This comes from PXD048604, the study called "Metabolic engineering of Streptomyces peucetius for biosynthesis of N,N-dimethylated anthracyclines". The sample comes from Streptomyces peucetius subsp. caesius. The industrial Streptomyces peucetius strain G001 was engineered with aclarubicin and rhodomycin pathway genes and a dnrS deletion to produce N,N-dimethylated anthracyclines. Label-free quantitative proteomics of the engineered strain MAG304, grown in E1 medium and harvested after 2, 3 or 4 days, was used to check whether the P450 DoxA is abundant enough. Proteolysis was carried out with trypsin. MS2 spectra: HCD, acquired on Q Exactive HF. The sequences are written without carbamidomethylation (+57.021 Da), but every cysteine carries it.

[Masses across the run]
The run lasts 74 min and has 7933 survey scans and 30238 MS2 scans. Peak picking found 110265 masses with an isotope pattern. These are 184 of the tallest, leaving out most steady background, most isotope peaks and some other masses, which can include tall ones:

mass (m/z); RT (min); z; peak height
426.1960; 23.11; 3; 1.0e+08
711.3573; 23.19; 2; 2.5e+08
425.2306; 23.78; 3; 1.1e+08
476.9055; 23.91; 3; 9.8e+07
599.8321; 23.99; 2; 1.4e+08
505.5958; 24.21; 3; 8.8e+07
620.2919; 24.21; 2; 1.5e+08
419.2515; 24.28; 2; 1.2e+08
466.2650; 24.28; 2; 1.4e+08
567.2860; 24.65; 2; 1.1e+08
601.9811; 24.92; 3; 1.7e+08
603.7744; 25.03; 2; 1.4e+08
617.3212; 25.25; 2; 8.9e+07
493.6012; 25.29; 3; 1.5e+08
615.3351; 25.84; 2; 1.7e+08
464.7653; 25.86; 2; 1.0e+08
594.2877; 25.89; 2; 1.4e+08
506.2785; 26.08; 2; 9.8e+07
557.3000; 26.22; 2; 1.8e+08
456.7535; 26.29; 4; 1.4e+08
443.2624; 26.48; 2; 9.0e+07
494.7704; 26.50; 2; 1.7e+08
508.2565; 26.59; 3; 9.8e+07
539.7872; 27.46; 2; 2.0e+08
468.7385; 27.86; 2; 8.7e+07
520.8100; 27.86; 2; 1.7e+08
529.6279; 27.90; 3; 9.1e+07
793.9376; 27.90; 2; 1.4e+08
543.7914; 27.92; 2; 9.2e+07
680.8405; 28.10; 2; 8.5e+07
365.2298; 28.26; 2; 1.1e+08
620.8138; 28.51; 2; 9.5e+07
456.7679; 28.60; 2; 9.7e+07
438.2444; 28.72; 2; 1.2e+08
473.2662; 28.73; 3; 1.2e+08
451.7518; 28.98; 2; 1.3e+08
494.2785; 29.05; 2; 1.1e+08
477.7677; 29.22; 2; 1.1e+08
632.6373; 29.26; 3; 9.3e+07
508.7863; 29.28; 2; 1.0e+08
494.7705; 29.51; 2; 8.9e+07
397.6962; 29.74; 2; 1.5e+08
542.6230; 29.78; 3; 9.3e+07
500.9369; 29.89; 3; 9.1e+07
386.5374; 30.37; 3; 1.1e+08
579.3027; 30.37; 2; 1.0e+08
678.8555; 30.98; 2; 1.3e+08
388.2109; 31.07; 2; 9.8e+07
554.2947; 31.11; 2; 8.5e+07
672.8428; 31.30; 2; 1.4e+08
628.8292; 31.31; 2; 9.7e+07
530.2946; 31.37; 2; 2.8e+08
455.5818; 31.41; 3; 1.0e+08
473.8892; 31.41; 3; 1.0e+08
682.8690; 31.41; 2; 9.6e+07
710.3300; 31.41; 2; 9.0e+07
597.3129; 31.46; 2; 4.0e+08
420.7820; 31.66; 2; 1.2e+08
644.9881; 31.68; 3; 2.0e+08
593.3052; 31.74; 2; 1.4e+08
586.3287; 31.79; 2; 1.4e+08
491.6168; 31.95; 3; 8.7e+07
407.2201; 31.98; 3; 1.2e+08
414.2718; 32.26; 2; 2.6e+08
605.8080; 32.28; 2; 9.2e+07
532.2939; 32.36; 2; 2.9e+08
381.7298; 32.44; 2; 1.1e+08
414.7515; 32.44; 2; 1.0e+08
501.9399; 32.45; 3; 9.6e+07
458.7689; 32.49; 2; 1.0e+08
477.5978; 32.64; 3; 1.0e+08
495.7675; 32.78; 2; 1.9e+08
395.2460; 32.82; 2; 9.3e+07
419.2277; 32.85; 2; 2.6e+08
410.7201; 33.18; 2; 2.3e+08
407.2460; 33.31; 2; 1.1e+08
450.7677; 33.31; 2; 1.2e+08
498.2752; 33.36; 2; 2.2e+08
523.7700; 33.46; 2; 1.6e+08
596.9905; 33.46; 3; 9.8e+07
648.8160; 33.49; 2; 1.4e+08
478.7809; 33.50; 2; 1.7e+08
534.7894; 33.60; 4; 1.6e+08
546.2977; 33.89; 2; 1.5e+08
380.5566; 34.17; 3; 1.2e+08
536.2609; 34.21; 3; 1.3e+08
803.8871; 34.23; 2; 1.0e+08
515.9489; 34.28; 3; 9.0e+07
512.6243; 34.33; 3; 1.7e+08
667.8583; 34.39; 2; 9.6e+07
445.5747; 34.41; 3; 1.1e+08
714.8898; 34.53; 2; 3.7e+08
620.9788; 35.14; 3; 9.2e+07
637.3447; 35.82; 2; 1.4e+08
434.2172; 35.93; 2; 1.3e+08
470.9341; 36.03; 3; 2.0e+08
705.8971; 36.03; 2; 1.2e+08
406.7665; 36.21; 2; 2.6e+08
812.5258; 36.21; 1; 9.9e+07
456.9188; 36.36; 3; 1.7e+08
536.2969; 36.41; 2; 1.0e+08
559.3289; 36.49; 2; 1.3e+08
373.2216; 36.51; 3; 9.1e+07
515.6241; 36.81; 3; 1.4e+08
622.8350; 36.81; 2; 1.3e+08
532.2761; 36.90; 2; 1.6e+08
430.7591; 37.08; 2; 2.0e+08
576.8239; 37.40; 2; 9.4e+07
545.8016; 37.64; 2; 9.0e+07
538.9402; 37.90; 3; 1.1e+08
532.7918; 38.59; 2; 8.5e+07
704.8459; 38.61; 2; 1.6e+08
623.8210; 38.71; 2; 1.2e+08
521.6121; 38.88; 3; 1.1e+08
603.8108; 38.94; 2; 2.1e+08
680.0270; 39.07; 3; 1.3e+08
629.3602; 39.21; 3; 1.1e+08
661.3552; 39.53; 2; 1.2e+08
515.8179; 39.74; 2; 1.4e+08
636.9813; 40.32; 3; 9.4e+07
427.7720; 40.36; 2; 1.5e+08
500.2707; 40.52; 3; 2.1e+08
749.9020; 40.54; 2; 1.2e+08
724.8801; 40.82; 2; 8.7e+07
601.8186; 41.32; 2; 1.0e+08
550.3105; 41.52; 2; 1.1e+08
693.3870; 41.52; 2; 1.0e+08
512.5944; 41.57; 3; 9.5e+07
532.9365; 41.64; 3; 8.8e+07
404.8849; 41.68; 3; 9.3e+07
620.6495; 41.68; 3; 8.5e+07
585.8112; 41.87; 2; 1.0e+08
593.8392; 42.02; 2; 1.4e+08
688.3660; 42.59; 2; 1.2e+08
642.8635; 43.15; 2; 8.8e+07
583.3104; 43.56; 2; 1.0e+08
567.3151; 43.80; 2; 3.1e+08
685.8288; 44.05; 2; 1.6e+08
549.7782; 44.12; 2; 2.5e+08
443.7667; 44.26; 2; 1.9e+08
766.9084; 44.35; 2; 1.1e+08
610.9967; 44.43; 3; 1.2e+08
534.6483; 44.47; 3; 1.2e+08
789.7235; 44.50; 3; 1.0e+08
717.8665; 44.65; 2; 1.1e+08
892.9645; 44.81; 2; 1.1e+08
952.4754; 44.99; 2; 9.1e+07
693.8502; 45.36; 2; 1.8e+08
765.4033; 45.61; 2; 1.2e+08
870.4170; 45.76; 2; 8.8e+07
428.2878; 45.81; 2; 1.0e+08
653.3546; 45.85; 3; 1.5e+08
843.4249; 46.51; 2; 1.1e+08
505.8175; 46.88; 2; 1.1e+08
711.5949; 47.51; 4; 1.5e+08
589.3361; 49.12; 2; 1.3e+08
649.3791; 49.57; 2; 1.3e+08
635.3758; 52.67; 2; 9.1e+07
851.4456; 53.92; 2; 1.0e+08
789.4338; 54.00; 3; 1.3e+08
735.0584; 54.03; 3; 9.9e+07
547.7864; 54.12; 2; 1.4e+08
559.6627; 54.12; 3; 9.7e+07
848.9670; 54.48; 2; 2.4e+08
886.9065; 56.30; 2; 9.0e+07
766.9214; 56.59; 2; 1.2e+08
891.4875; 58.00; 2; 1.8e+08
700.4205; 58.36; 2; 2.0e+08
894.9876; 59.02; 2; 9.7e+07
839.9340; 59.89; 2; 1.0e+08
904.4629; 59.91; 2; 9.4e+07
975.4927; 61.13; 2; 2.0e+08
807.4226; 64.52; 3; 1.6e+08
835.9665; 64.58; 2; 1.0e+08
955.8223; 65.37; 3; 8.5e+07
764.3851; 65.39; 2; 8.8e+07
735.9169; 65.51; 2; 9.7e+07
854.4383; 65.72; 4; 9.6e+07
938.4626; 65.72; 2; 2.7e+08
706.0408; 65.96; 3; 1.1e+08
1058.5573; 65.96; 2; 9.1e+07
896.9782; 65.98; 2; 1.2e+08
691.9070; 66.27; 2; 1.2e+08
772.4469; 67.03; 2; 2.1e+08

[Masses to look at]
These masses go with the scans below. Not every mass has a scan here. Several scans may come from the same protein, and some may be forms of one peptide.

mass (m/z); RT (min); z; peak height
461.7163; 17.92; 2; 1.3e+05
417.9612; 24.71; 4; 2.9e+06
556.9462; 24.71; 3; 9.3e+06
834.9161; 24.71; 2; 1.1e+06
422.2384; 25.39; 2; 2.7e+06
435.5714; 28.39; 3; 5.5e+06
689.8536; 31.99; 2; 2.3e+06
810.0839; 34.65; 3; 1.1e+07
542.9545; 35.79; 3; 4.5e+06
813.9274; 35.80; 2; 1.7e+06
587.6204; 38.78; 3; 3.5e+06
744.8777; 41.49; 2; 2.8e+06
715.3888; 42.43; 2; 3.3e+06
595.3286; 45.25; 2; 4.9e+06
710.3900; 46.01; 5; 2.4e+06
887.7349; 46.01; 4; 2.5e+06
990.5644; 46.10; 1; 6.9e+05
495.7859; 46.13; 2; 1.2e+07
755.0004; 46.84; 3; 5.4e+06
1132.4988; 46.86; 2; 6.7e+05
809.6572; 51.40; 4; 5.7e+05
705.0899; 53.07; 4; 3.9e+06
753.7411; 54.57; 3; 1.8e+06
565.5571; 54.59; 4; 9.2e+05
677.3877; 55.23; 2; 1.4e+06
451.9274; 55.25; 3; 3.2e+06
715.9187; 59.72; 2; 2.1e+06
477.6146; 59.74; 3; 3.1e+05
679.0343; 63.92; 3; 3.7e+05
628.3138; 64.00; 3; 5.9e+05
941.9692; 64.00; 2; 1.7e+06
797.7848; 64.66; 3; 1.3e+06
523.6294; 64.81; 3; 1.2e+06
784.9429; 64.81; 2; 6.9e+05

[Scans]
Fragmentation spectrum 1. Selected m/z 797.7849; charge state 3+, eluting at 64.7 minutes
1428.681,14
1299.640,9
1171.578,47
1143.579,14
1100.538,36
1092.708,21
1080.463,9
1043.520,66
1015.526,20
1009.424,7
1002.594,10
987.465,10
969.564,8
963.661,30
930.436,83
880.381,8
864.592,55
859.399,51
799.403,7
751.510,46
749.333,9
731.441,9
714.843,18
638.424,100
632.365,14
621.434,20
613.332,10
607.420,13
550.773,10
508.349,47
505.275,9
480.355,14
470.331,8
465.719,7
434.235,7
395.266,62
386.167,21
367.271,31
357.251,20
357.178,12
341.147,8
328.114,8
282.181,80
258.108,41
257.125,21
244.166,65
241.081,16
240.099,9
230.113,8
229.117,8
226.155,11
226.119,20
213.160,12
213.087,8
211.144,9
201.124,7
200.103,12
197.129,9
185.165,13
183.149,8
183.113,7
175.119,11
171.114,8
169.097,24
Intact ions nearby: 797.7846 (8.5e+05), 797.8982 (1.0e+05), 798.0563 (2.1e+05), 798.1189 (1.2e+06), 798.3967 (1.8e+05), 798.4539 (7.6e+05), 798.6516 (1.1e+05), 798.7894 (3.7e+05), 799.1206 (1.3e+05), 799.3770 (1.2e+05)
Candidate: VVREEMDAIGAQEVLLPALLPK
Probability correct: 0.99
Competing matches: none found
Protein: Proline--tRNA ligase (proS, A0ABY6IFW4)
Assignments:
| m/z | ion |
|---|---|
| 169.097 | PA internal |
| 171.114 | IG internal |
| 183.149 | LP-CO internal |
| 185.165 | VL-CO internal |
| 200.103 | AQ internal |
| 201.124 | EV-CO internal |
| 211.144 | LP internal |
| 213.160 | VL internal |
| 226.155 | y2-H2O |
| 229.117 | EV internal |
| 230.113 | QE-CO internal |
| 240.099 | QE-H2O internal |
| 244.166 | y2 |
| 257.125 | GAQ internal |
| 258.108 | QE internal |
| 282.181 | LPA internal |
| 357.178 | QEV internal |
| 357.251 | y3 |
| 386.167 | GAQE internal |
| 395.266 | LLPA internal |
| 465.719 | b8(2+) |
| 470.331 | y4 |
| 550.773 | b10(2+) |
| 613.332 | b5 |
| 638.424 | y6 |
| 714.843 | b13(2+) |
| 751.510 | y7 |
| 859.399 | b7 |
| 864.592 | y8 |
| 930.436 | b8 |
| 963.661 | y9 |
| 1015.526 | a9 |
| 1043.520 | b9 |
| 1092.708 | y10 |
| 1100.538 | b10 |
| 1143.579 | a11 |
| 1171.578 | b11 |
| 1299.640 | b12 |
| 1428.681 | b13 |
Likely interfering peptide: YEDPQPLLDEIAEMDEASATR [z=3] - y1 175.119, y4 434.235, y5 505.275, y8 880.381, y9 1009.424, y10 1080.463

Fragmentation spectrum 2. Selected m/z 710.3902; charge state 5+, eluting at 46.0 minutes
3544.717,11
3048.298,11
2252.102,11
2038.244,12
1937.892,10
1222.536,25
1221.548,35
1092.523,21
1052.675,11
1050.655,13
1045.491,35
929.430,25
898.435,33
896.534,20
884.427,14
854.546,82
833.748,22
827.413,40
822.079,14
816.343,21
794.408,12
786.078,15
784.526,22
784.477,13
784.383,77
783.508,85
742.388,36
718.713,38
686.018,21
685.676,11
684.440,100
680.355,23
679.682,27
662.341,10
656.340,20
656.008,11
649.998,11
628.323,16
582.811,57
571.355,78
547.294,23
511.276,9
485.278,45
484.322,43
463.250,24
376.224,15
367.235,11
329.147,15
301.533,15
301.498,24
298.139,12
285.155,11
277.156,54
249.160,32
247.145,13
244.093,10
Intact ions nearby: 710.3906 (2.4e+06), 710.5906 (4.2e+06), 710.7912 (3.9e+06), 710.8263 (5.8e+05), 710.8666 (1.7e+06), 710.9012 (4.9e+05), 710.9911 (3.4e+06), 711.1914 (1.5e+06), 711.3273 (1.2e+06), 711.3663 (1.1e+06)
Candidate: RRPASAGSAAPAAPAPASHGTTAVAESGPVAVISPLVR
Probability correct: 0.90
Competing matches: none found
Assignments:
| m/z | ion |
|---|---|
| 367.235 | PVAV internal |
| 463.250 | b10(2+) |
| 484.322 | y4 |
| 547.294 | b12(2+) |
| 571.355 | y5 |
| 582.811 | b13(2+) |
| 628.323 | b21(3+) |
| 684.440 | y6 |
| 685.676 | b23(3+) |
| 718.713 | b24(3+) |
| 742.388 | b25(3+) |
| 783.508 | y7 |
| 794.408 | b18(2+) |
| 854.546 | y8 |
| 1050.655 | y10 |

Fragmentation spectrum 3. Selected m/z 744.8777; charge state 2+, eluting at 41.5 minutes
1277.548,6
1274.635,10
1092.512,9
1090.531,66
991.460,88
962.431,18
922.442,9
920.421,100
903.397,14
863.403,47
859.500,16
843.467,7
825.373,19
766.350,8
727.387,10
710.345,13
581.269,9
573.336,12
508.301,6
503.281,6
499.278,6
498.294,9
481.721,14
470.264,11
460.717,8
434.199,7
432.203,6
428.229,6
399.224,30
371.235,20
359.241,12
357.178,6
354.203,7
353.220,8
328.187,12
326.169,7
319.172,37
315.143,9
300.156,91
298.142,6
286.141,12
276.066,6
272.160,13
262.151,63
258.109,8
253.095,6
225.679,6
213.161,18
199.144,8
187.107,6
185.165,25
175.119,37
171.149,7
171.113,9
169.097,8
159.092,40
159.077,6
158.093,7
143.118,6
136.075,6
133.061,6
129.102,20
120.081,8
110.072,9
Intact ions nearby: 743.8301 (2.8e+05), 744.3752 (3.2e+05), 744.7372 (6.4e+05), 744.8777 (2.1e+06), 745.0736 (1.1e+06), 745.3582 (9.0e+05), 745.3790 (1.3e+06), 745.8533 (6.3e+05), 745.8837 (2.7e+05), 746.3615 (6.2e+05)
Candidate: ADLVVAGPGQFDSGR
Probability correct: 0.99
Competing matches: none found
Assignments:
| m/z | ion |
|---|---|
| 120.081 | imm. F |
| 143.118 | VA-CO internal |
| 158.093 | y1-NH3 |
| 159.077 | a2 |
| 171.113 | VA internal |
| 171.149 | VV-CO internal |
| 175.119 | y1 |
| 185.165 | LV-CO internal |
| 199.144 | VV internal |
| 213.161 | LV internal |
| 272.160 | a3 |
| 300.156 | b3 |
| 319.172 | y3 |
| 328.187 | DLV internal |
| 399.224 | b4 |
| 432.203 | y8(2+) |
| 434.199 | y4 |
| 460.717 | y9(2+) |
| 498.294 | b5 |
| 581.269 | y5 |
| 766.350 | y7 |
| 863.403 | y8 |
| 903.397 | y9-NH3 |
| 920.421 | y9 |
| 991.460 | y10 |
| 1090.531 | y11 |

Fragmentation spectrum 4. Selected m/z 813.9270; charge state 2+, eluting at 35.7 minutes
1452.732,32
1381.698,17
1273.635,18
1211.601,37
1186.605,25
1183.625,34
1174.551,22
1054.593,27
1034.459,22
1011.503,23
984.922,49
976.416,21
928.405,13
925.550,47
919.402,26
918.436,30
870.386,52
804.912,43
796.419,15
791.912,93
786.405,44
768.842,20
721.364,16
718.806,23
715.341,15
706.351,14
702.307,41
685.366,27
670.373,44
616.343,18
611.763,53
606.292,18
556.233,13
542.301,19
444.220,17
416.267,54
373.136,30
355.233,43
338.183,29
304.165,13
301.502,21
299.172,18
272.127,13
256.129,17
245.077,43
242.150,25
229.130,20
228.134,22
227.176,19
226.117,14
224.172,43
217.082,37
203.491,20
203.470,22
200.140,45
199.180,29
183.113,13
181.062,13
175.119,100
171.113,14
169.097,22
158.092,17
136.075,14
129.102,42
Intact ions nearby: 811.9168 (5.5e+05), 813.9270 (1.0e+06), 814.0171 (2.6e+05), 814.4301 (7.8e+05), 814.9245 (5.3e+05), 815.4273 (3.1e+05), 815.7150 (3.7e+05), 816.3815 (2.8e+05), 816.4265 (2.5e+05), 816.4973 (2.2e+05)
Candidate: TGEREELPVAEAVAR
Probability correct: 0.99
Competing matches: none found
Protein: Proline--tRNA ligase (proS, A0ABY6IFW4)
Assignments:
| m/z | ion |
|---|---|
| 158.092 | y1-NH3 |
| 175.119 | y1 |
| 229.130 | y2-NH3 |
| 242.150 | AVA internal |
| 272.127 | AEA internal |
| 416.267 | y4 |
| 444.220 | b4 |
| 556.233 | b5-NH3 |
| 606.292 | b11(2+) |
| 616.343 | y6 |
| 670.373 | y12(2+) |
| 702.307 | b6 |
| 804.912 | p-H2O(2+) |
| 925.550 | y9 |
| 1011.503 | b9 |
| 1054.593 | y10 |
| 1183.625 | y11 |
| 1211.601 | b11 |
| 1381.698 | b13 |
| 1452.732 | b14 |

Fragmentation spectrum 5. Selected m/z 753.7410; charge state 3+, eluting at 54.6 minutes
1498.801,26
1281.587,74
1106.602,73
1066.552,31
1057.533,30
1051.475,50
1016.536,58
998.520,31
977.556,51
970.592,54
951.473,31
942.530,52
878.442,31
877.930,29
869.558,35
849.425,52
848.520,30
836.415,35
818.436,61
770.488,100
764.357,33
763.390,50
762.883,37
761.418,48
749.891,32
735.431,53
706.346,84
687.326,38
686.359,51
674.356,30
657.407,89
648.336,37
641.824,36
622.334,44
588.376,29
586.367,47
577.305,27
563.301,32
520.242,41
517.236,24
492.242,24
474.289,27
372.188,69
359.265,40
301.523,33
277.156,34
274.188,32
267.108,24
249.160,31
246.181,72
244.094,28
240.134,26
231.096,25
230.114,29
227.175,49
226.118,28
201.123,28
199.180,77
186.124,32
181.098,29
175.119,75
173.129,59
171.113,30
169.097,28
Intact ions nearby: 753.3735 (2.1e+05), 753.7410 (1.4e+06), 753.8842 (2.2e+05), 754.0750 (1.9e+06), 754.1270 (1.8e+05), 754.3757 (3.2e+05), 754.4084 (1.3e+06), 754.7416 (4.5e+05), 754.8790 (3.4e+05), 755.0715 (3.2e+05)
Candidate: KGADYLLGPTHEEIFTQLVK
Probability correct: 0.99
Competing matches: none found
Protein: Proline--tRNA ligase (proS, A0ABY6IFW4)
Assignments:
| m/z | ion |
|---|---|
| 169.097 | b2-NH3 |
| 171.113 | LG internal |
| 186.124 | b2 |
| 199.180 | LL-CO internal |
| 227.175 | LL internal |
| 230.114 | TQ internal |
| 240.134 | b3-NH3 |
| 244.094 | GAD internal |
| 246.181 | y2 |
| 249.160 | YL-CO internal |
| 267.108 | HE internal |
| 277.156 | YL internal |
| 359.265 | y3 |
| 372.188 | b4 |
| 517.236 | b5-H2O |
| 577.305 | b11(2+) |
| 588.376 | y5 |
| 622.334 | y10(2+) |
| 641.824 | b12(2+) |
| 648.336 | b6 |
| 706.346 | b13(2+) |
| 735.431 | y6 |
| 749.891 | y13(2+) |
| 761.418 | b7 |
| 762.883 | b14(2+) |
| 763.390 | b14(2+) isotope |
| 818.436 | b8 |
| 836.415 | b15(2+) |
| 848.520 | y7 |
| 877.930 | b16-H2O(2+) |
| 878.442 | b16-NH3(2+) |
| 977.556 | y8 |
| 998.520 | b10-H2O |
| 1016.536 | b10 |
| 1057.533 | y19-NH3(2+) |
| 1106.602 | y9 |
| 1498.801 | y13 |

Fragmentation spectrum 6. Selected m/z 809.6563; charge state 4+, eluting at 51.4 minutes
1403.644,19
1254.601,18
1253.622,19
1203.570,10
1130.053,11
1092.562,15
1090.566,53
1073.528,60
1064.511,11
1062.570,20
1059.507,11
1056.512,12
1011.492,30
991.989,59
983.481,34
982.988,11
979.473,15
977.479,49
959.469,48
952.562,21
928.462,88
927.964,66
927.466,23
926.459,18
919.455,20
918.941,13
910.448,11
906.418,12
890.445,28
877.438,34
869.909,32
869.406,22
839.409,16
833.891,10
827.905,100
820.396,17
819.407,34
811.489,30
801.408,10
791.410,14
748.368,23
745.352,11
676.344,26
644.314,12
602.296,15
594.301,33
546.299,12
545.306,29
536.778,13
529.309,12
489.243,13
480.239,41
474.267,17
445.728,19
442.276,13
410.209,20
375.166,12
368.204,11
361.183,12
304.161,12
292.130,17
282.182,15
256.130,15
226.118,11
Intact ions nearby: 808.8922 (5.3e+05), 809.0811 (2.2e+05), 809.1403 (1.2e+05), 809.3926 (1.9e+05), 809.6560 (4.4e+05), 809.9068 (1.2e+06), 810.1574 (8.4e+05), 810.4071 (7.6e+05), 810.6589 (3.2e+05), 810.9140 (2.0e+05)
Candidate: NPRPEPGAASLYQTVPFRQDTAYMAIGER
Probability correct: 0.99
Competing matches: none found
Assignments:
| m/z | ion |
|---|---|
| 226.118 | PGA internal |
| 292.130 | YQ internal |
| 304.161 | y2 |
| 361.183 | y3 |
| 368.204 | b3 |
| 410.209 | b8(2+) |
| 445.728 | b9(2+) |
| 474.267 | y4 |
| 480.239 | b10-H2O(2+) |
| 489.243 | b10(2+) |
| 536.778 | b11-H2O(2+) |
| 545.306 | y5 |
| 594.301 | b5 |
| 644.314 | PFRQD internal |
| 676.344 | y6 |
| 748.368 | b7 |
| 791.410 | b15(2+) |
| 801.408 | b8-H2O |
| 819.407 | b8 |
| 827.905 | y14(2+) |
| 839.409 | y7 |
| 877.438 | y15(2+) |
| 890.445 | b9 |
| 910.448 | y8 |
| 919.455 | y16-NH3(2+) |
| 927.964 | y16(2+) |
| 928.462 | y16(2+) isotope |
| 959.469 | b10-H2O |
| 977.479 | b10 |
| 983.481 | y17-NH3(2+) |
| 991.989 | y17(2+) |
| 1011.492 | y9 |
| 1062.570 | a11 |
| 1064.511 | y18-H2O(2+) |
| 1073.528 | y18(2+) |
| 1090.566 | b11 |
| 1130.053 | y19(2+) |
| 1253.622 | b12 |

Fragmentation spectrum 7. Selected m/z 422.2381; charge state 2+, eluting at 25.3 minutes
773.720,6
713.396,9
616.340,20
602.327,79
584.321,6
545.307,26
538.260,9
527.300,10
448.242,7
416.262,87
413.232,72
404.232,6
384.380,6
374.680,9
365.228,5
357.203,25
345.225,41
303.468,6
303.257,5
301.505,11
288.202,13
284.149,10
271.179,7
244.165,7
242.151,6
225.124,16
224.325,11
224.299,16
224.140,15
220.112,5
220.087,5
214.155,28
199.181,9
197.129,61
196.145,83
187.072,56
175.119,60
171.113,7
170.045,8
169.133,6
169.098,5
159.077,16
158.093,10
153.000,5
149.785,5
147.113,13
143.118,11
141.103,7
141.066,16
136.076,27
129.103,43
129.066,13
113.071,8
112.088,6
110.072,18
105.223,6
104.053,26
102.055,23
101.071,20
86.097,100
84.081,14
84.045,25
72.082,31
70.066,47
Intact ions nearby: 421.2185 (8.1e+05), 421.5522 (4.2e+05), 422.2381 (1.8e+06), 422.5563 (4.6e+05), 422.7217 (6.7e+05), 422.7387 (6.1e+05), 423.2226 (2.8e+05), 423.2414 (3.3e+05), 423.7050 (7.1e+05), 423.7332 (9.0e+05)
Candidate: QLGEAGLR
Probability correct: 0.99
Competing matches: none found
Protein: Proline--tRNA ligase (proS, A0ABY6IFW4)
Assignments:
| m/z | ion |
|---|---|
| 84.045 | imm. E-H2O |
| 86.097 | imm. L/I |
| 101.071 | a1 |
| 102.055 | imm. E |
| 112.088 | imm. R-NH3 |
| 129.066 | AG internal |
| 143.118 | LG-CO internal |
| 158.093 | y1-NH3 |
| 159.077 | GE-CO internal |
| 171.113 | LG internal |
| 175.119 | y1 |
| 187.072 | GE internal |
| 214.155 | a2 |
| 224.140 | b2-H2O |
| 225.124 | b2-NH3 |
| 242.151 | b2 |
| 271.179 | a3 |
| 288.202 | y2 |
| 345.225 | y3 |
| 413.232 | p-H2O(2+) |
| 416.262 | y4 |
| 527.300 | y5-H2O |
| 538.260 | b6-H2O |
| 545.307 | y5 |
| 584.321 | y6-H2O |
| 602.327 | y6 |

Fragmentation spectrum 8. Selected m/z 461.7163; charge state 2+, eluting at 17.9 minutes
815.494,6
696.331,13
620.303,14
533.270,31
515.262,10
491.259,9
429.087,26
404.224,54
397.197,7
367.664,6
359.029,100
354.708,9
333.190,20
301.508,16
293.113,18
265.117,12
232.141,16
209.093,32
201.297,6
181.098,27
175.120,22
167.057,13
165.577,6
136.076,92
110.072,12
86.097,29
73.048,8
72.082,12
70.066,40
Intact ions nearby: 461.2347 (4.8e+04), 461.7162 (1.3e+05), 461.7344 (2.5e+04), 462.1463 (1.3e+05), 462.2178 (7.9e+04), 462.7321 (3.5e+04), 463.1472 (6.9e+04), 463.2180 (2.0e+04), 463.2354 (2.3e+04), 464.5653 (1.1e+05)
Candidate: EPYEATGR
Probability correct: 0.99
Competing matches: none found
Protein: Proline--tRNA ligase (proS, A0ABY6IFW4)
Assignments:
| m/z | ion |
|---|---|
| 70.066 | imm. P |
| 136.076 | imm. Y |
| 175.120 | y1 |
| 209.093 | b2-H2O |
| 232.141 | y2 |
| 265.117 | YE-CO internal |
| 293.113 | YE internal |
| 333.190 | y3 |
| 397.197 | y7(2+) |
| 404.224 | y4 |
| 515.262 | y5-H2O |
| 533.270 | y5 |
| 696.331 | y6 |

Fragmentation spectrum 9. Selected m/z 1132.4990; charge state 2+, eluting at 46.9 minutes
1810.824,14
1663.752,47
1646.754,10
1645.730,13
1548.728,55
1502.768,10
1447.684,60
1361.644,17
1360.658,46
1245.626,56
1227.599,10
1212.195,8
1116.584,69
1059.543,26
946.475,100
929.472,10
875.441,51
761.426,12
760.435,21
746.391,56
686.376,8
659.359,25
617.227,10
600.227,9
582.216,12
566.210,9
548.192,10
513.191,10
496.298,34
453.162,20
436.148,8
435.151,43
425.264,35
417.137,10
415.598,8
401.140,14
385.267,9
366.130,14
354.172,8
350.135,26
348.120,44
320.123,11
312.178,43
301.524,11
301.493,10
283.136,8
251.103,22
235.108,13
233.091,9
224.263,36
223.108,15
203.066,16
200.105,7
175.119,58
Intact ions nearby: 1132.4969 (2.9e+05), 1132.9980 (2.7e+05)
Candidate: DSYSFDTSDEGLAESYALHR with an M+1 precursor
Probability correct: 0.99
Competing matches: none found
Protein: Proline--tRNA ligase (proS, A0ABY6IFW4)
Assignments:
| m/z | ion |
|---|---|
| 175.119 | y1 |
| 203.066 | b2 |
| 223.108 | SY-CO internal |
| 233.091 | SY-H2O internal |
| 235.108 | SF internal |
| 251.103 | SY internal |
| 312.178 | y2 |
| 348.120 | b3-H2O |
| 350.135 | SFD internal |
| 366.130 | b3 |
| 425.264 | y3 |
| 435.151 | b4-H2O |
| 453.162 | b4 |
| 496.298 | y4 |
| 582.216 | b5-H2O |
| 600.227 | b5 |
| 659.359 | y5 |
| 746.391 | y6 |
| 875.441 | y7 |
| 946.475 | y8 |
| 1116.584 | y10 |
| 1227.599 | y11-H2O |
| 1245.626 | y11 |
| 1360.658 | y12 |
| 1447.684 | y13 |
| 1548.728 | y14 |
| 1645.730 | y15-H2O |
| 1646.754 | y15-NH3 |
| 1663.752 | y15 |
| 1810.824 | y16 |

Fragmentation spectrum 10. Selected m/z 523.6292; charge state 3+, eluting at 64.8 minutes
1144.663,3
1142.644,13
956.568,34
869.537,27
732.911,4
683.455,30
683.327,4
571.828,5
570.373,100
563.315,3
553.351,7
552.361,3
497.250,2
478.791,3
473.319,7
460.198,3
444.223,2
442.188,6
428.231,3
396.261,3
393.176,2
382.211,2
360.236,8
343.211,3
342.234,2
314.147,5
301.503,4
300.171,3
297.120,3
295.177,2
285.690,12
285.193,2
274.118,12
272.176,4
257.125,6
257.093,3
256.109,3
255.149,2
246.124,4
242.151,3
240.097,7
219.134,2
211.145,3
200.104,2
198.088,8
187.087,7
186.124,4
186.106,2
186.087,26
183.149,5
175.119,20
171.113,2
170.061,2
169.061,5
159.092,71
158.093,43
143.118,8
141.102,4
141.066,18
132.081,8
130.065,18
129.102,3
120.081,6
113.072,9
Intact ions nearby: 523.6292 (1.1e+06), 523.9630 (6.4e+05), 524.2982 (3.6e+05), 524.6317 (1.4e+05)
Candidate: NAAGIWSWLPLGKR
Probability correct: 0.99
Competing matches: none found
Protein: Proline--tRNA ligase (proS, A0ABY6IFW4)
Assignments:
| m/z | ion |
|---|---|
| 143.118 | GI-CO internal |
| 158.093 | a2 |
| 159.092 | imm. W |
| 169.061 | b2-NH3 |
| 171.113 | GI internal |
| 175.119 | y1 |
| 183.149 | LP-CO internal |
| 186.087 | b2 |
| 186.124 | GK internal |
| 200.104 | AAG internal |
| 211.145 | LP internal |
| 240.097 | b3-NH3 |
| 242.151 | AGI internal |
| 246.124 | WS-CO internal |
| 256.109 | WS-H2O internal |
| 257.125 | b3 |
| 272.176 | IW-CO internal |
| 274.118 | WS internal |
| 285.690 | y5(2+) |
| 297.120 | b4-NH3 |
| 300.171 | IW internal |
| 314.147 | b4 |
| 342.234 | y6(2+) |
| 343.211 | y3-NH3 |
| 360.236 | y3 |
| 396.261 | PLGK internal |
| 428.231 | AGIW internal |
| 442.188 | WSW-H2O internal |
| 444.223 | GIWS internal |
| 460.198 | WSW internal |
| 473.319 | y4 |
| 478.791 | y8(2+) |
| 553.351 | y5-NH3 |
| 563.315 | y9-NH3(2+) |
| 570.373 | y5 |
| 571.828 | y9(2+) |
| 683.455 | y6 |
| 869.537 | y7 |
| 956.568 | y8 |
| 1142.644 | y9 |

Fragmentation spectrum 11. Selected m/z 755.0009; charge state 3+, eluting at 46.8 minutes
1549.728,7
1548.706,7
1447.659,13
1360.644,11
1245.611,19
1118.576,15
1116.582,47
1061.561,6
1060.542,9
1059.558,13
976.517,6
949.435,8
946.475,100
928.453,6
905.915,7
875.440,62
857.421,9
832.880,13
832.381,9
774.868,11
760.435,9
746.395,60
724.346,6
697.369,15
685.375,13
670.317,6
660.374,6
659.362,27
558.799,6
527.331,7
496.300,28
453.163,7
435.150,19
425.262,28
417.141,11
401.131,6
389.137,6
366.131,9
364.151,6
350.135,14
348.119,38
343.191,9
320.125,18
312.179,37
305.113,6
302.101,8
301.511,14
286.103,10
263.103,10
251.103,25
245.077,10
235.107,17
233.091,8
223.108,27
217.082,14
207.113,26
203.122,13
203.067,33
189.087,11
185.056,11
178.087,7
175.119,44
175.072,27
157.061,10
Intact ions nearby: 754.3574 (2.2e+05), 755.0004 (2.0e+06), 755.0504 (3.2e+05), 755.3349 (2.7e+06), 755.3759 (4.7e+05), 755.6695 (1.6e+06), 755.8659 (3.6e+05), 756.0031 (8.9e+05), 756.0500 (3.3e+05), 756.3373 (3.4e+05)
Candidate: DSYSFDTSDEGLAESYALHR
Probability correct: 0.99
Competing matches: none found
Protein: Proline--tRNA ligase (proS, A0ABY6IFW4)
Assignments:
| m/z | ion |
|---|---|
| 175.072 | a2 |
| 175.119 | y1 |
| 185.056 | b2-H2O |
| 189.087 | TS internal |
| 203.067 | b2 |
| 207.113 | SF-CO internal |
| 217.082 | DT internal |
| 223.108 | SY-CO internal |
| 233.091 | SY-H2O internal |
| 235.107 | SF internal |
| 245.077 | DE internal |
| 251.103 | SY internal |
| 263.103 | FD internal |
| 302.101 | DEG internal |
| 312.179 | y2 |
| 348.119 | b3-H2O |
| 350.135 | SFD internal |
| 364.151 | FDT internal |
| 366.131 | b3 |
| 425.262 | y3 |
| 435.150 | b4-H2O |
| 453.163 | b4 |
| 496.300 | y4 |
| 558.799 | y10(2+) |
| 659.362 | y5 |
| 724.346 | y13(2+) |
| 746.395 | y6 |
| 774.868 | y14(2+) |
| 832.381 | y15(2+) |
| 832.880 | y15(2+) isotope |
| 857.421 | y7-H2O |
| 875.440 | y7 |
| 905.915 | y16(2+) |
| 946.475 | y8 |
| 949.435 | y17(2+) |
| 1059.558 | y9 |
| 1116.582 | y10 |
| 1360.644 | y12 |

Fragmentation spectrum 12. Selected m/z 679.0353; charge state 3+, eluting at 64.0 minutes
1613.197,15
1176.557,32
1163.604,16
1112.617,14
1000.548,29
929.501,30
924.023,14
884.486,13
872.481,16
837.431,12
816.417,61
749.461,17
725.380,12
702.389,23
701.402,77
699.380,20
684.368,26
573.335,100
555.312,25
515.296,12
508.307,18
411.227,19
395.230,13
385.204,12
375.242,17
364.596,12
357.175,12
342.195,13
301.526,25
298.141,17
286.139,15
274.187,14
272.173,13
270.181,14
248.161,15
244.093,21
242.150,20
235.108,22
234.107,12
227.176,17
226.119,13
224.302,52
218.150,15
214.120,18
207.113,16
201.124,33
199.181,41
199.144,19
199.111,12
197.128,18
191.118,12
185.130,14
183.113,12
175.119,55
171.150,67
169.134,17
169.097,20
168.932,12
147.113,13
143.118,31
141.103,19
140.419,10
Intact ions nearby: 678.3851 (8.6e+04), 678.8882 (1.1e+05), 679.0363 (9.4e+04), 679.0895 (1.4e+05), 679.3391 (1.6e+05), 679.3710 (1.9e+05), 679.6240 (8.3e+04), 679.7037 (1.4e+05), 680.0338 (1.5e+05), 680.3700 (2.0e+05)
Candidate: VVADGLVFAYALDQPTTVR
Probability correct: 0.99
Competing matches: none found
Assignments:
| m/z | ion |
|---|---|
| 171.150 | a2 |
| 175.119 | y1 |
| 183.113 | TV-H2O internal |
| 185.130 | AL internal |
| 199.144 | b2 |
| 201.124 | TV internal |
| 207.113 | AY-CO internal |
| 226.119 | QP internal |
| 235.108 | AY internal |
| 244.093 | DQ internal |
| 270.181 | b3 |
| 274.187 | y2 |
| 286.139 | VAD internal |
| 342.195 | y6-H2O(2+) |
| 357.175 | LDQ internal |
| 385.204 | b4 |
| 555.312 | b6 |
| 573.335 | y5 |
| 684.368 | y6-NH3 |
| 701.402 | y6 |
| 816.417 | y7 |
| 872.481 | b9 |
| 929.501 | y8 |
| 1000.548 | y9 |
| 1163.604 | y10 |

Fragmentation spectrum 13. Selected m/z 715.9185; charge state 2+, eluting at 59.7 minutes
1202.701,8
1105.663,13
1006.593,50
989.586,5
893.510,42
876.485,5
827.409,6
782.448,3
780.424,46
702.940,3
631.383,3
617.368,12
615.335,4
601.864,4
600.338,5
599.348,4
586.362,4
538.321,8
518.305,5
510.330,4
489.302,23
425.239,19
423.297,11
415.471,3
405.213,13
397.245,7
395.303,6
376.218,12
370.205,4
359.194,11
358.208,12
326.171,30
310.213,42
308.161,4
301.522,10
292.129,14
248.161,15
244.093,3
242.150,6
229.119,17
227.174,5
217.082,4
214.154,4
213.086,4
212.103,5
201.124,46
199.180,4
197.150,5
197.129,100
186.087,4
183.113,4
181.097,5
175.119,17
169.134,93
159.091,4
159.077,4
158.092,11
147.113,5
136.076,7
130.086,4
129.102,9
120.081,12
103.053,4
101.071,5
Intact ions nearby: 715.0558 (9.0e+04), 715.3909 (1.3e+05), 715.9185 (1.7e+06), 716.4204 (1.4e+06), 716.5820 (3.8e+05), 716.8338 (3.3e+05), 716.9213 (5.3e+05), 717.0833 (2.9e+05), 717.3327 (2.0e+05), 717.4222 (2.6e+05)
Candidate: DLPVILYQIQTK
Probability correct: 0.99
Competing matches: none found
Protein: Proline--tRNA ligase (proS, A0ABY6IFW4)
Assignments:
| m/z | ion |
|---|---|
| 101.071 | imm. Q |
| 129.102 | y1-H2O |
| 130.086 | y1-NH3 |
| 136.076 | imm. Y |
| 147.113 | y1 |
| 169.134 | PV-CO internal |
| 197.129 | PV internal |
| 199.180 | IL-CO internal |
| 201.124 | a2 |
| 214.154 | QI-CO internal |
| 227.174 | IL internal |
| 229.119 | b2 |
| 242.150 | QI internal |
| 248.161 | y2 |
| 292.129 | YQ internal |
| 308.161 | b3-H2O |
| 310.213 | LPV internal |
| 326.171 | b3 |
| 358.208 | y3-H2O |
| 359.194 | y3-NH3 |
| 376.218 | y3 |
| 397.245 | a4 |
| 405.213 | LYQ internal |
| 423.297 | LPVI internal |
| 425.239 | b4 |
| 489.302 | y4 |
| 510.330 | a5 |
| 538.321 | b5 |
| 586.362 | PVILY internal |
| 599.348 | y5-H2O |
| 600.338 | y5-NH3 |
| 601.864 | y10(2+) |
| 617.368 | y5 |
| 780.424 | y6 |
| 876.485 | y7-NH3 |
| 893.510 | y7 |
| 1006.593 | y8 |
| 1105.663 | y9 |
| 1202.701 | y10 |

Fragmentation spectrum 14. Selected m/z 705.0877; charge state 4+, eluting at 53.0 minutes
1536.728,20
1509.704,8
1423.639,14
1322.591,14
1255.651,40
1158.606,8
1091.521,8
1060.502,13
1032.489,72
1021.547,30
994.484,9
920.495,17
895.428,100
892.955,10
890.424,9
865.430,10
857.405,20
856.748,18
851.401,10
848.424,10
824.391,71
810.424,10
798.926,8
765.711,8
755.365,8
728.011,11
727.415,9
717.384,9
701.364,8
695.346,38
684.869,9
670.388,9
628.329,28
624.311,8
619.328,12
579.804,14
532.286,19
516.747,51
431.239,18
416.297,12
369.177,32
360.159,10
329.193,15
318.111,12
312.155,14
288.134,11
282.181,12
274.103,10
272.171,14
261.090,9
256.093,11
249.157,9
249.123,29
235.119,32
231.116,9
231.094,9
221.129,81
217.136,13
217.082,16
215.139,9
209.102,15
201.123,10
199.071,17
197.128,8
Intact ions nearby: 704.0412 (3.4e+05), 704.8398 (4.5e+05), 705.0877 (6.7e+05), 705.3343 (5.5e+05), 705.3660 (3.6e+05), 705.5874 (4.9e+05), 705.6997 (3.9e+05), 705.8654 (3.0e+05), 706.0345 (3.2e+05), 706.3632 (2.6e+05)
Candidate: FTGSEIASRFPDFDTIHAEYTGQRA with an M+1 precursor
Probability correct: 0.90
Competing matches: none found
Assignments:
| m/z | ion |
|---|---|
| 197.128 | TI-H2O internal |
| 199.071 | SE-H2O internal |
| 209.102 | HA internal |
| 215.139 | TI internal |
| 217.082 | SE internal |
| 221.129 | a2 |
| 231.116 | b2-H2O |
| 249.123 | b2 |
| 256.093 | GSE-H2O internal |
| 274.103 | GSE internal |
| 288.134 | b3-H2O |
| 360.159 | FPD internal |
| 431.239 | y4 |
| 516.747 | y9(2+) |
| 532.286 | y5 |
| 695.346 | y6 |
| 728.011 | y19(3+) |
| 765.711 | y20(3+) |
| 824.391 | y7 |
| 856.748 | y23(3+) |
| 890.424 | y24(3+) |
| 895.428 | y8 |
| 1032.489 | y9 |
| 1091.521 | y19(2+) |

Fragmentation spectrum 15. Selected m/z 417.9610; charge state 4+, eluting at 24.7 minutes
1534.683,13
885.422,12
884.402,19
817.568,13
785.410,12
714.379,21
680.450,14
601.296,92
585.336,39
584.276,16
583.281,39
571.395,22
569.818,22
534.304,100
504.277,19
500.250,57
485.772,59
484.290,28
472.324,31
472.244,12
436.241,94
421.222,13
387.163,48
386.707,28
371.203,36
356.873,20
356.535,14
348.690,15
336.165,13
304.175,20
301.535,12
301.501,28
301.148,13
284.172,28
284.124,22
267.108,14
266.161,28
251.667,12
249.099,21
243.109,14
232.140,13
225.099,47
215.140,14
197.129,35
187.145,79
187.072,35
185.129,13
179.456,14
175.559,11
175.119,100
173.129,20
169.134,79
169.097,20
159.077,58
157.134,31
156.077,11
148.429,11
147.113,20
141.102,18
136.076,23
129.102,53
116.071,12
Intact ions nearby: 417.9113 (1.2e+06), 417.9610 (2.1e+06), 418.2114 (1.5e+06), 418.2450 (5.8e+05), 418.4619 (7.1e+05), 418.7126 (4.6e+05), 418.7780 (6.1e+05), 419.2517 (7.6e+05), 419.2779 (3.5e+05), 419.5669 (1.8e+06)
Candidate: TLRDDPADAETLSHK
Probability correct: 0.99
Competing matches: none found
Protein: Proline--tRNA ligase (proS, A0ABY6IFW4)
Assignments:
| m/z | ion |
|---|---|
| 129.102 | y1-H2O |
| 147.113 | y1 |
| 187.145 | a2 |
| 197.129 | b2-H2O |
| 215.140 | b2 |
| 266.161 | y2-H2O |
| 284.124 | DPA internal |
| 284.172 | y2 |
| 301.148 | b5(2+) |
| 348.690 | y6-H2O(2+) |
| 371.203 | y3 |
| 387.163 | RDD internal |
| 484.290 | y4 |
| 500.250 | LRDD internal |
| 583.281 | b5-H2O |
| 585.336 | y5 |
| 601.296 | b5 |
| 714.379 | y6 |
| 785.410 | y7 |

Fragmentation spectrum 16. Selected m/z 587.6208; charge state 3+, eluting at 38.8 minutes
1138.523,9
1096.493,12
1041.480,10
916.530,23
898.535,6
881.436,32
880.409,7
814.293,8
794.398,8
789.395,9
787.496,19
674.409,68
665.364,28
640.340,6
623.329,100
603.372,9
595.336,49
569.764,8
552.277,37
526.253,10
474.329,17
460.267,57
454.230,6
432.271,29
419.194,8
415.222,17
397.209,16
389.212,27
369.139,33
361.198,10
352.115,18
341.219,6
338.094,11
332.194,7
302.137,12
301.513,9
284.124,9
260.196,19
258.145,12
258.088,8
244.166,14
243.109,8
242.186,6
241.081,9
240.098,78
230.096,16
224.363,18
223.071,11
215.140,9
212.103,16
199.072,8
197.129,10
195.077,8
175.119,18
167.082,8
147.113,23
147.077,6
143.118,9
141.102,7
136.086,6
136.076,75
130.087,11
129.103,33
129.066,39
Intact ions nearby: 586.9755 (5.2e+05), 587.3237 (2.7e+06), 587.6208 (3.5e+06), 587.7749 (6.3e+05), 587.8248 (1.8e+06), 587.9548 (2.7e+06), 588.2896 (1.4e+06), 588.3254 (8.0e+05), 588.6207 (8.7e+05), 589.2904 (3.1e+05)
Candidate: RGFVYPCSEIYGGQK
Probability correct: 0.99
Competing matches: none found
Assignments:
| m/z | ion |
|---|---|
| 129.103 | y1-H2O |
| 130.087 | y1-NH3 |
| 136.076 | imm. Y |
| 147.113 | y1 |
| 243.109 | GGQ internal |
| 258.145 | y2-NH3 |
| 332.194 | y3 |
| 361.198 | b3 |
| 389.212 | y4 |
| 432.271 | a4 |
| 460.267 | b4 |
| 552.277 | y5 |
| 569.764 | y10(2+) |
| 595.336 | a5 |
| 623.329 | b5 |
| 665.364 | y6 |
| 794.398 | y7 |
| 880.409 | b7 |
| 881.436 | y8 |
| 1041.480 | y9 |
| 1096.493 | b9 |
| 1138.523 | y10 |
Likely interfering peptide: EQEIAETIIK [z=2] - y2 260.196, y4 474.329, y5 603.372, y6 674.409, y7 787.496, y8 916.530

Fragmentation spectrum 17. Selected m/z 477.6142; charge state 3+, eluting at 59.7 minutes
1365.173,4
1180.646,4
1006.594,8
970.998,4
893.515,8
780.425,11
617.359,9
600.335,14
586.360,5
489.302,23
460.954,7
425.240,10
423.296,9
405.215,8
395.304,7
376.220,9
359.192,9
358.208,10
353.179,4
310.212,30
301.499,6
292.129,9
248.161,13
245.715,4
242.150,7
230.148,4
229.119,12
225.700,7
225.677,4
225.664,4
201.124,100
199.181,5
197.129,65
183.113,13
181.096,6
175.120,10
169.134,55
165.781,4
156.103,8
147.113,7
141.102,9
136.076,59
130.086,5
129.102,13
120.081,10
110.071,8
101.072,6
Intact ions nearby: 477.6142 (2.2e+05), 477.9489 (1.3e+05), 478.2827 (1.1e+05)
Same neutral mass as scan 13, in a different charge state and at about the same time. The peaks in common include scan 13's y1, y2, y3, y4, y5, y6, y7 and y8.
Candidate: DLPVILYQIQTK
Probability correct: 0.99
Competing matches: none found
Protein: Proline--tRNA ligase (proS, A0ABY6IFW4)
Assignments:
| m/z | ion |
|---|---|
| 101.072 | imm. Q |
| 129.102 | y1-H2O |
| 130.086 | y1-NH3 |
| 136.076 | imm. Y |
| 147.113 | y1 |
| 169.134 | PV-CO internal |
| 197.129 | PV internal |
| 201.124 | a2 |
| 229.119 | b2 |
| 230.148 | y2-H2O |
| 242.150 | QI internal |
| 248.161 | y2 |
| 292.129 | YQ internal |
| 310.212 | LPV internal |
| 358.208 | y3-H2O |
| 359.192 | y3-NH3 |
| 376.220 | y3 |
| 405.215 | LYQ internal |
| 423.296 | LPVI internal |
| 425.240 | b4 |
| 489.302 | y4 |
| 586.360 | PVILY internal |
| 600.335 | y5-NH3 |
| 617.359 | y5 |
| 780.425 | y6 |
| 893.515 | y7 |
| 1006.594 | y8 |

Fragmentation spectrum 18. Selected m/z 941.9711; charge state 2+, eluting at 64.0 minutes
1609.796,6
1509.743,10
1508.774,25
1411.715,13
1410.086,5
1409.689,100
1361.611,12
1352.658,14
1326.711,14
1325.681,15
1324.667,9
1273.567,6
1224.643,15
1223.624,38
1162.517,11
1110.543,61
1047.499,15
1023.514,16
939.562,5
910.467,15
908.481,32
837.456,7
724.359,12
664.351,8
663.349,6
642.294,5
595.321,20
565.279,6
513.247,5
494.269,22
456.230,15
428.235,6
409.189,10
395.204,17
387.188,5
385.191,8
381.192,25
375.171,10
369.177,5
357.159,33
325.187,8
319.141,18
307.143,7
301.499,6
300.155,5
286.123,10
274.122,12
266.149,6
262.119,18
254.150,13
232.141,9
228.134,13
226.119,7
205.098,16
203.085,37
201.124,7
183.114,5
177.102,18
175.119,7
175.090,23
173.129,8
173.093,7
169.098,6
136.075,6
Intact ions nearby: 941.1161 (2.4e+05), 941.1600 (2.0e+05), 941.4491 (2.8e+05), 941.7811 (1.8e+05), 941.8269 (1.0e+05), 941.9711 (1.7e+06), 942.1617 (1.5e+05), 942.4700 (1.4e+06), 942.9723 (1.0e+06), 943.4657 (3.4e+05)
Candidate: AMATVGEISDALETVYGR
Probability correct: 0.99
Competing matches: none found
Assignments:
| m/z | ion |
|---|---|
| 136.075 | imm. Y |
| 173.093 | AT internal |
| 173.129 | TV-CO internal |
| 175.090 | a2 |
| 175.119 | y1 |
| 183.114 | TV-H2O internal |
| 201.124 | TV internal |
| 203.085 | b2 |
| 232.141 | y2 |
| 274.122 | b3 |
| 300.155 | GEI internal |
| 357.159 | b4-H2O |
| 375.171 | b4 |
| 387.188 | TVGE internal |
| 395.204 | y3 |
| 456.230 | b5-H2O |
| 494.269 | y4 |
| 513.247 | b6-H2O |
| 595.321 | y5 |
| 642.294 | b7-H2O |
| 724.359 | y6 |
| 837.456 | y7 |
| 908.481 | y8 |
| 1023.514 | y9 |
| 1110.543 | y10 |
| 1223.624 | y11 |
| 1352.658 | y12 |
| 1409.689 | y13 |
| 1508.774 | y14 |
| 1609.796 | y15 |

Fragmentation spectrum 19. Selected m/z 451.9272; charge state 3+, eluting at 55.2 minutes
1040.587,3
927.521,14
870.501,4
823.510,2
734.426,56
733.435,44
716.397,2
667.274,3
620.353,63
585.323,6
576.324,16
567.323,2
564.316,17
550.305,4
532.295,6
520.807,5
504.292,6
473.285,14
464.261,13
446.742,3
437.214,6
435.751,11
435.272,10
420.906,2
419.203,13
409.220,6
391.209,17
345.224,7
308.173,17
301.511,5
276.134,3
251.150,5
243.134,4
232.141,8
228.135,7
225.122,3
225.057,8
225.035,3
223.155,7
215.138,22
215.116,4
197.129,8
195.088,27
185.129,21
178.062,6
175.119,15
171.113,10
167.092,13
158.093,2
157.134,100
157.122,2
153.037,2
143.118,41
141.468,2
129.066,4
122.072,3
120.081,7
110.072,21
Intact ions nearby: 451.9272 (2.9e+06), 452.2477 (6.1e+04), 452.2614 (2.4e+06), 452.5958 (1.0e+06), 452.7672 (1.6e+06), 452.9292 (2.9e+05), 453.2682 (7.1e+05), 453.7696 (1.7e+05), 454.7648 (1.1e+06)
Candidate: AIEIGHIFQLGR
Probability correct: 0.99
Competing matches: none found
Protein: Proline--tRNA ligase (proS, A0ABY6IFW4)
Assignments:
| m/z | ion |
|---|---|
| 110.072 | imm. H |
| 120.081 | imm. F |
| 143.118 | IG-CO internal |
| 157.134 | a2 |
| 158.093 | y1-NH3 |
| 167.092 | GH-CO internal |
| 171.113 | IG internal |
| 175.119 | y1 |
| 185.129 | b2 |
| 195.088 | GH internal |
| 215.116 | y2-NH3 |
| 215.138 | IE-CO internal |
| 223.155 | HI-CO internal |
| 225.122 | IE-H2O internal |
| 232.141 | y2 |
| 243.134 | IE internal |
| 251.150 | HI internal |
| 276.134 | FQ internal |
| 308.173 | IGH internal |
| 345.224 | y3 |
| 435.751 | y7(2+) |
| 437.214 | EIGH internal |
| 464.261 | y8(2+) |
| 473.285 | y4 |
| 520.807 | y9(2+) |
| 576.324 | y10-H2O(2+) |
| 585.323 | y10(2+) |
| 620.353 | y5 |
| 733.435 | y6 |
| 734.426 | b7 |
| 870.501 | y7 |
| 927.521 | y8 |
| 1040.587 | y9 |

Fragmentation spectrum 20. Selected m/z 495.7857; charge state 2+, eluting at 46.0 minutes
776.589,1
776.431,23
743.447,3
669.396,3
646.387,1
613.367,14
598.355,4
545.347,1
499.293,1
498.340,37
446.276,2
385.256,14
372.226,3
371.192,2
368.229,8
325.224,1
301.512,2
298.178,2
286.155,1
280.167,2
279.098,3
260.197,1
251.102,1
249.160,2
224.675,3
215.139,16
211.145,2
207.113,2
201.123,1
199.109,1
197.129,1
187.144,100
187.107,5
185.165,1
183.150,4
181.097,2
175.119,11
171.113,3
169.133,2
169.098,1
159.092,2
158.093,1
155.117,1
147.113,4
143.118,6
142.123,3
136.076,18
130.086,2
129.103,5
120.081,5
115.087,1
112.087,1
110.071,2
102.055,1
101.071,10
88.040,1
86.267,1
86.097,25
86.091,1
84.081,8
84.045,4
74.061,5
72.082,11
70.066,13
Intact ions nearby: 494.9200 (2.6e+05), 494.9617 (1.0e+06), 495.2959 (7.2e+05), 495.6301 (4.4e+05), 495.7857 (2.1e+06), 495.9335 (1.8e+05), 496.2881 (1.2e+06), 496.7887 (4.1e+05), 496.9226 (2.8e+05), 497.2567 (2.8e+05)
Candidate: TLYDIPLR
Probability correct: 0.99
Competing matches: none found
Assignments:
| m/z | ion |
|---|---|
| 70.066 | imm. P |
| 74.061 | a1 |
| 86.097 | imm. L/I |
| 88.040 | imm. D |
| 112.087 | imm. R-NH3 |
| 136.076 | imm. Y |
| 158.093 | y1-NH3 |
| 175.119 | y1 |
| 183.150 | IP-CO internal |
| 187.144 | a2 |
| 197.129 | b2-H2O |
| 211.145 | IP internal |
| 215.139 | b2 |
| 251.102 | YD-CO internal |
| 279.098 | YD internal |
| 368.229 | y3-NH3 |
| 385.256 | y3 |
| 498.340 | y4 |
| 613.367 | y5 |
| 776.431 | y6 |

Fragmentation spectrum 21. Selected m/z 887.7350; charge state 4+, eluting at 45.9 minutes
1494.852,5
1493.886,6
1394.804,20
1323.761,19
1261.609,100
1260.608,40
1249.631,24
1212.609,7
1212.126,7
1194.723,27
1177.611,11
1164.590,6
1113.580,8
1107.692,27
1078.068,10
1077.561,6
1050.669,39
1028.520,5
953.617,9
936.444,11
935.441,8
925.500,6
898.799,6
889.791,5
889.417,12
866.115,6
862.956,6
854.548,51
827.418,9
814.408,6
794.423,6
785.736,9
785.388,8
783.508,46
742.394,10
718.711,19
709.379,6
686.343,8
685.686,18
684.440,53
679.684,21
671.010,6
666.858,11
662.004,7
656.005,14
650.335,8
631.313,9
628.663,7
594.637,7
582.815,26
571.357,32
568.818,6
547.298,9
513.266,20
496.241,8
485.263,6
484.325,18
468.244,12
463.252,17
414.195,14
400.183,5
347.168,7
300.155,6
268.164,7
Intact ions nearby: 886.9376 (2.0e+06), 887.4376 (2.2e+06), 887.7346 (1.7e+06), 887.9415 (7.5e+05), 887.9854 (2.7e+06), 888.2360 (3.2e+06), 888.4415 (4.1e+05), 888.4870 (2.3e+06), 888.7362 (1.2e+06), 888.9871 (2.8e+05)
Same neutral mass as scan 2, at another charge and at about the same time. Recurring here: scan 2's b24(3+), b25(3+), y4, y5, y6, y7, y8 and y10.
Candidate: RRPASAGSAAPAAPAPASHGTTAVAESGPVAVISPLVR
Probability correct: 0.99
Competing matches: none found
Assignments:
| m/z | ion |
|---|---|
| 268.164 | PVA internal |
| 463.252 | b10(2+) |
| 484.325 | y4 |
| 547.298 | b12(2+) |
| 571.357 | y5 |
| 582.815 | b13(2+) |
| 594.637 | b20(3+) |
| 662.004 | b22(3+) |
| 666.858 | b15(2+) |
| 684.440 | y6 |
| 685.686 | b23(3+) |
| 718.711 | b24(3+) |
| 742.394 | b25(3+) |
| 783.508 | y7 |
| 794.423 | b18(2+) |
| 814.408 | b27(3+) |
| 854.548 | y8 |
| 862.956 | b19(2+) |
| 898.799 | b30(3+) |
| 925.500 | b10 |
| 953.617 | y9 |
| 1050.669 | y10 |
| 1077.561 | b24(2+) |
| 1078.068 | b24(2+) isotope |
| 1107.692 | y11 |
| 1177.611 | b26(2+) |
| 1194.723 | y12 |
| 1212.126 | b27-H2O(2+) |
| 1212.609 | b27-NH3(2+) |
| 1249.631 | b28(2+) |
| 1323.761 | y13 |
| 1394.804 | y14 |
| 1493.886 | y15 |
Likely interfering peptide: ADLNVPLDGTTITDDGR [z=2] - b3 300.155, y3 347.168, b5 513.266, y9 935.441, y12 1260.608

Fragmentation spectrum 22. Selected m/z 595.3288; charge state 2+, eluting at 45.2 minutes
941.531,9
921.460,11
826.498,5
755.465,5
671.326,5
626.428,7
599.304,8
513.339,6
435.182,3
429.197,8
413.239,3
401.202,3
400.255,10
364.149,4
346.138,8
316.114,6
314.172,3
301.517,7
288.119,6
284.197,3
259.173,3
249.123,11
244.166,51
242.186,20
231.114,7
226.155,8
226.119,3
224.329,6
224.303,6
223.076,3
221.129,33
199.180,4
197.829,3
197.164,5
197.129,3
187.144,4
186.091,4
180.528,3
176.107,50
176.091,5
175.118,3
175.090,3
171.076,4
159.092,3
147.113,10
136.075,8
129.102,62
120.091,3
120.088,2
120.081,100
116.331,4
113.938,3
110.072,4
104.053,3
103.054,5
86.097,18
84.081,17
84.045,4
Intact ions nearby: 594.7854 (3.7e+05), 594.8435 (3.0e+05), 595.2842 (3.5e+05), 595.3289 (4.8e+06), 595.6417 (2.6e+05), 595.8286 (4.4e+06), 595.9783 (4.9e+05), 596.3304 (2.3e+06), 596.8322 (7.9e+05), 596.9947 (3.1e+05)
Candidate: FTDAELIGVPK
Probability correct: 0.99
Competing matches: none found
Protein: Proline--tRNA ligase (proS, A0ABY6IFW4)
Assignments:
| m/z | ion |
|---|---|
| 84.045 | imm. E-H2O |
| 84.081 | imm. K-NH3 |
| 86.097 | imm. L/I |
| 120.081 | imm. F |
| 129.102 | y1-H2O |
| 147.113 | y1 |
| 197.129 | VP internal |
| 221.129 | a2 |
| 226.155 | y2-H2O |
| 231.114 | b2-H2O |
| 244.166 | y2 |
| 249.123 | b2 |
| 284.197 | LIG internal |
| 288.119 | TDA internal |
| 314.172 | AEL internal |
| 316.114 | DAE internal |
| 346.138 | b3-H2O |
| 364.149 | b3 |
| 400.255 | y4 |
| 413.239 | ELIG internal |
| 429.197 | DAEL internal |
| 513.339 | y5 |
| 626.428 | y6 |
| 755.465 | y7 |
| 826.498 | y8 |
| 941.531 | y9 |

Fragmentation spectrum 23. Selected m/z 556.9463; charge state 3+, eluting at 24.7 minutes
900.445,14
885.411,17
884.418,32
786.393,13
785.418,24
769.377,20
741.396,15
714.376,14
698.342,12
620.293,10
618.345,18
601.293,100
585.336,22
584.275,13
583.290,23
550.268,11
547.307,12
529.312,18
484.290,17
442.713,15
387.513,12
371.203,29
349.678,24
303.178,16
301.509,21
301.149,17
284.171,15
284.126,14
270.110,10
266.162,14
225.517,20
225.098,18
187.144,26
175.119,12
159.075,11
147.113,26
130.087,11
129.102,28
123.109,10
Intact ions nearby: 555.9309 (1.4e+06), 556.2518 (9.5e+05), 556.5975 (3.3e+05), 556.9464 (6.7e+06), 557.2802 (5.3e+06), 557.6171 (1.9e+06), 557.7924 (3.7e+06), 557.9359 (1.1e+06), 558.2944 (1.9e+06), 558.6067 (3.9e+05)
The same neutral mass as scan 15, in a different charge state and at about the same time. The peaks in common include that scan's b5(2+), y1, y2, y3, y4, y5, y6 and y7.
Candidate: TLRDDPADAETLSHK
Probability correct: 0.99
Competing matches: none found
Protein: Proline--tRNA ligase (proS, A0ABY6IFW4)
Assignments:
| m/z | ion |
|---|---|
| 129.102 | y1-H2O |
| 130.087 | y1-NH3 |
| 147.113 | y1 |
| 187.144 | a2 |
| 225.098 | SH internal |
| 266.162 | y2-H2O |
| 284.126 | DPA internal |
| 284.171 | y2 |
| 301.149 | b5(2+) |
| 349.678 | b6(2+) |
| 371.203 | y3 |
| 442.713 | b8(2+) |
| 484.290 | y4 |
| 583.290 | b5-H2O |
| 584.275 | b5-NH3 |
| 585.336 | y5 |
| 601.293 | b5 |
| 698.342 | b6 |
| 714.376 | y6 |
| 769.377 | b7 |
| 785.418 | y7 |
| 884.418 | b8 |
| 900.445 | y8 |

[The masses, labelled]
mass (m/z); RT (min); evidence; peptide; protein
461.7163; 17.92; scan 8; EPYEATGR; proS
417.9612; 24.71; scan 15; TLRDDPADAETLSHK; proS
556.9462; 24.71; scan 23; TLRDDPADAETLSHK; proS
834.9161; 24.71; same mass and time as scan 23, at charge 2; TLRDDPADAETLSHK; proS
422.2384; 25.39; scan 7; QLGEAGLR; proS
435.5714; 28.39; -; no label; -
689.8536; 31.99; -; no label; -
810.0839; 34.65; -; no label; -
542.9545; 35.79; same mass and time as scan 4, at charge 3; TGEREELPVAEAVAR; proS
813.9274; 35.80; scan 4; TGEREELPVAEAVAR; proS
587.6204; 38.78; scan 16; RGFVYPCSEIYGGQK; -
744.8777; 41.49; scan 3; ADLVVAGPGQFDSGR; -
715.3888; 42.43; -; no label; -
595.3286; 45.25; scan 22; FTDAELIGVPK; proS
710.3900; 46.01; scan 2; RRPASAGSAAPAAPAPASHGTTAVAESGPVAVISPLVR; -
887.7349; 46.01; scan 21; RRPASAGSAAPAAPAPASHGTTAVAESGPVAVISPLVR; -
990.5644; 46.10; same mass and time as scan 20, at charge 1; TLYDIPLR; -
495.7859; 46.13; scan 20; TLYDIPLR; -
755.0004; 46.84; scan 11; DSYSFDTSDEGLAESYALHR; proS
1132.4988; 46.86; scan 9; DSYSFDTSDEGLAESYALHR with an M+1 precursor; proS
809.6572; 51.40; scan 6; NPRPEPGAASLYQTVPFRQDTAYMAIGER; -
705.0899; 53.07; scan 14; FTGSEIASRFPDFDTIHAEYTGQRA with an M+1 precursor; -
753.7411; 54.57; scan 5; KGADYLLGPTHEEIFTQLVK; proS
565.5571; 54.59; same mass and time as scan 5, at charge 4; KGADYLLGPTHEEIFTQLVK; proS
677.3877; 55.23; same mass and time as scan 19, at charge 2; AIEIGHIFQLGR; proS
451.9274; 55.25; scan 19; AIEIGHIFQLGR; proS
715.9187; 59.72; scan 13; DLPVILYQIQTK; proS
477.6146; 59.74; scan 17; DLPVILYQIQTK; proS
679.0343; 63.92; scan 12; VVADGLVFAYALDQPTTVR; -
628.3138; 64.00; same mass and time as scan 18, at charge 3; AMATVGEISDALETVYGR; -
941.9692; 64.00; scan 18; AMATVGEISDALETVYGR; -
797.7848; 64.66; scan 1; VVREEMDAIGAQEVLLPALLPK; proS
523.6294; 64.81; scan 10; NAAGIWSWLPLGKR; proS
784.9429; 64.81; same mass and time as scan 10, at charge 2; NAAGIWSWLPLGKR; proS

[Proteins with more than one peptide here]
- Scans 1, 4, 5, 7, 8, 9, 10, 11, 13, 15, 17, 19, 22 and 23: 11 peptides of Proline--tRNA ligase (proS, A0ABY6IFW4). These scans cover residues 14-28, 39-52, 60-89, 104-123, 131-142, 163-182, 407-418, 495-502, 517-527 and 547-561 of its 564 residues.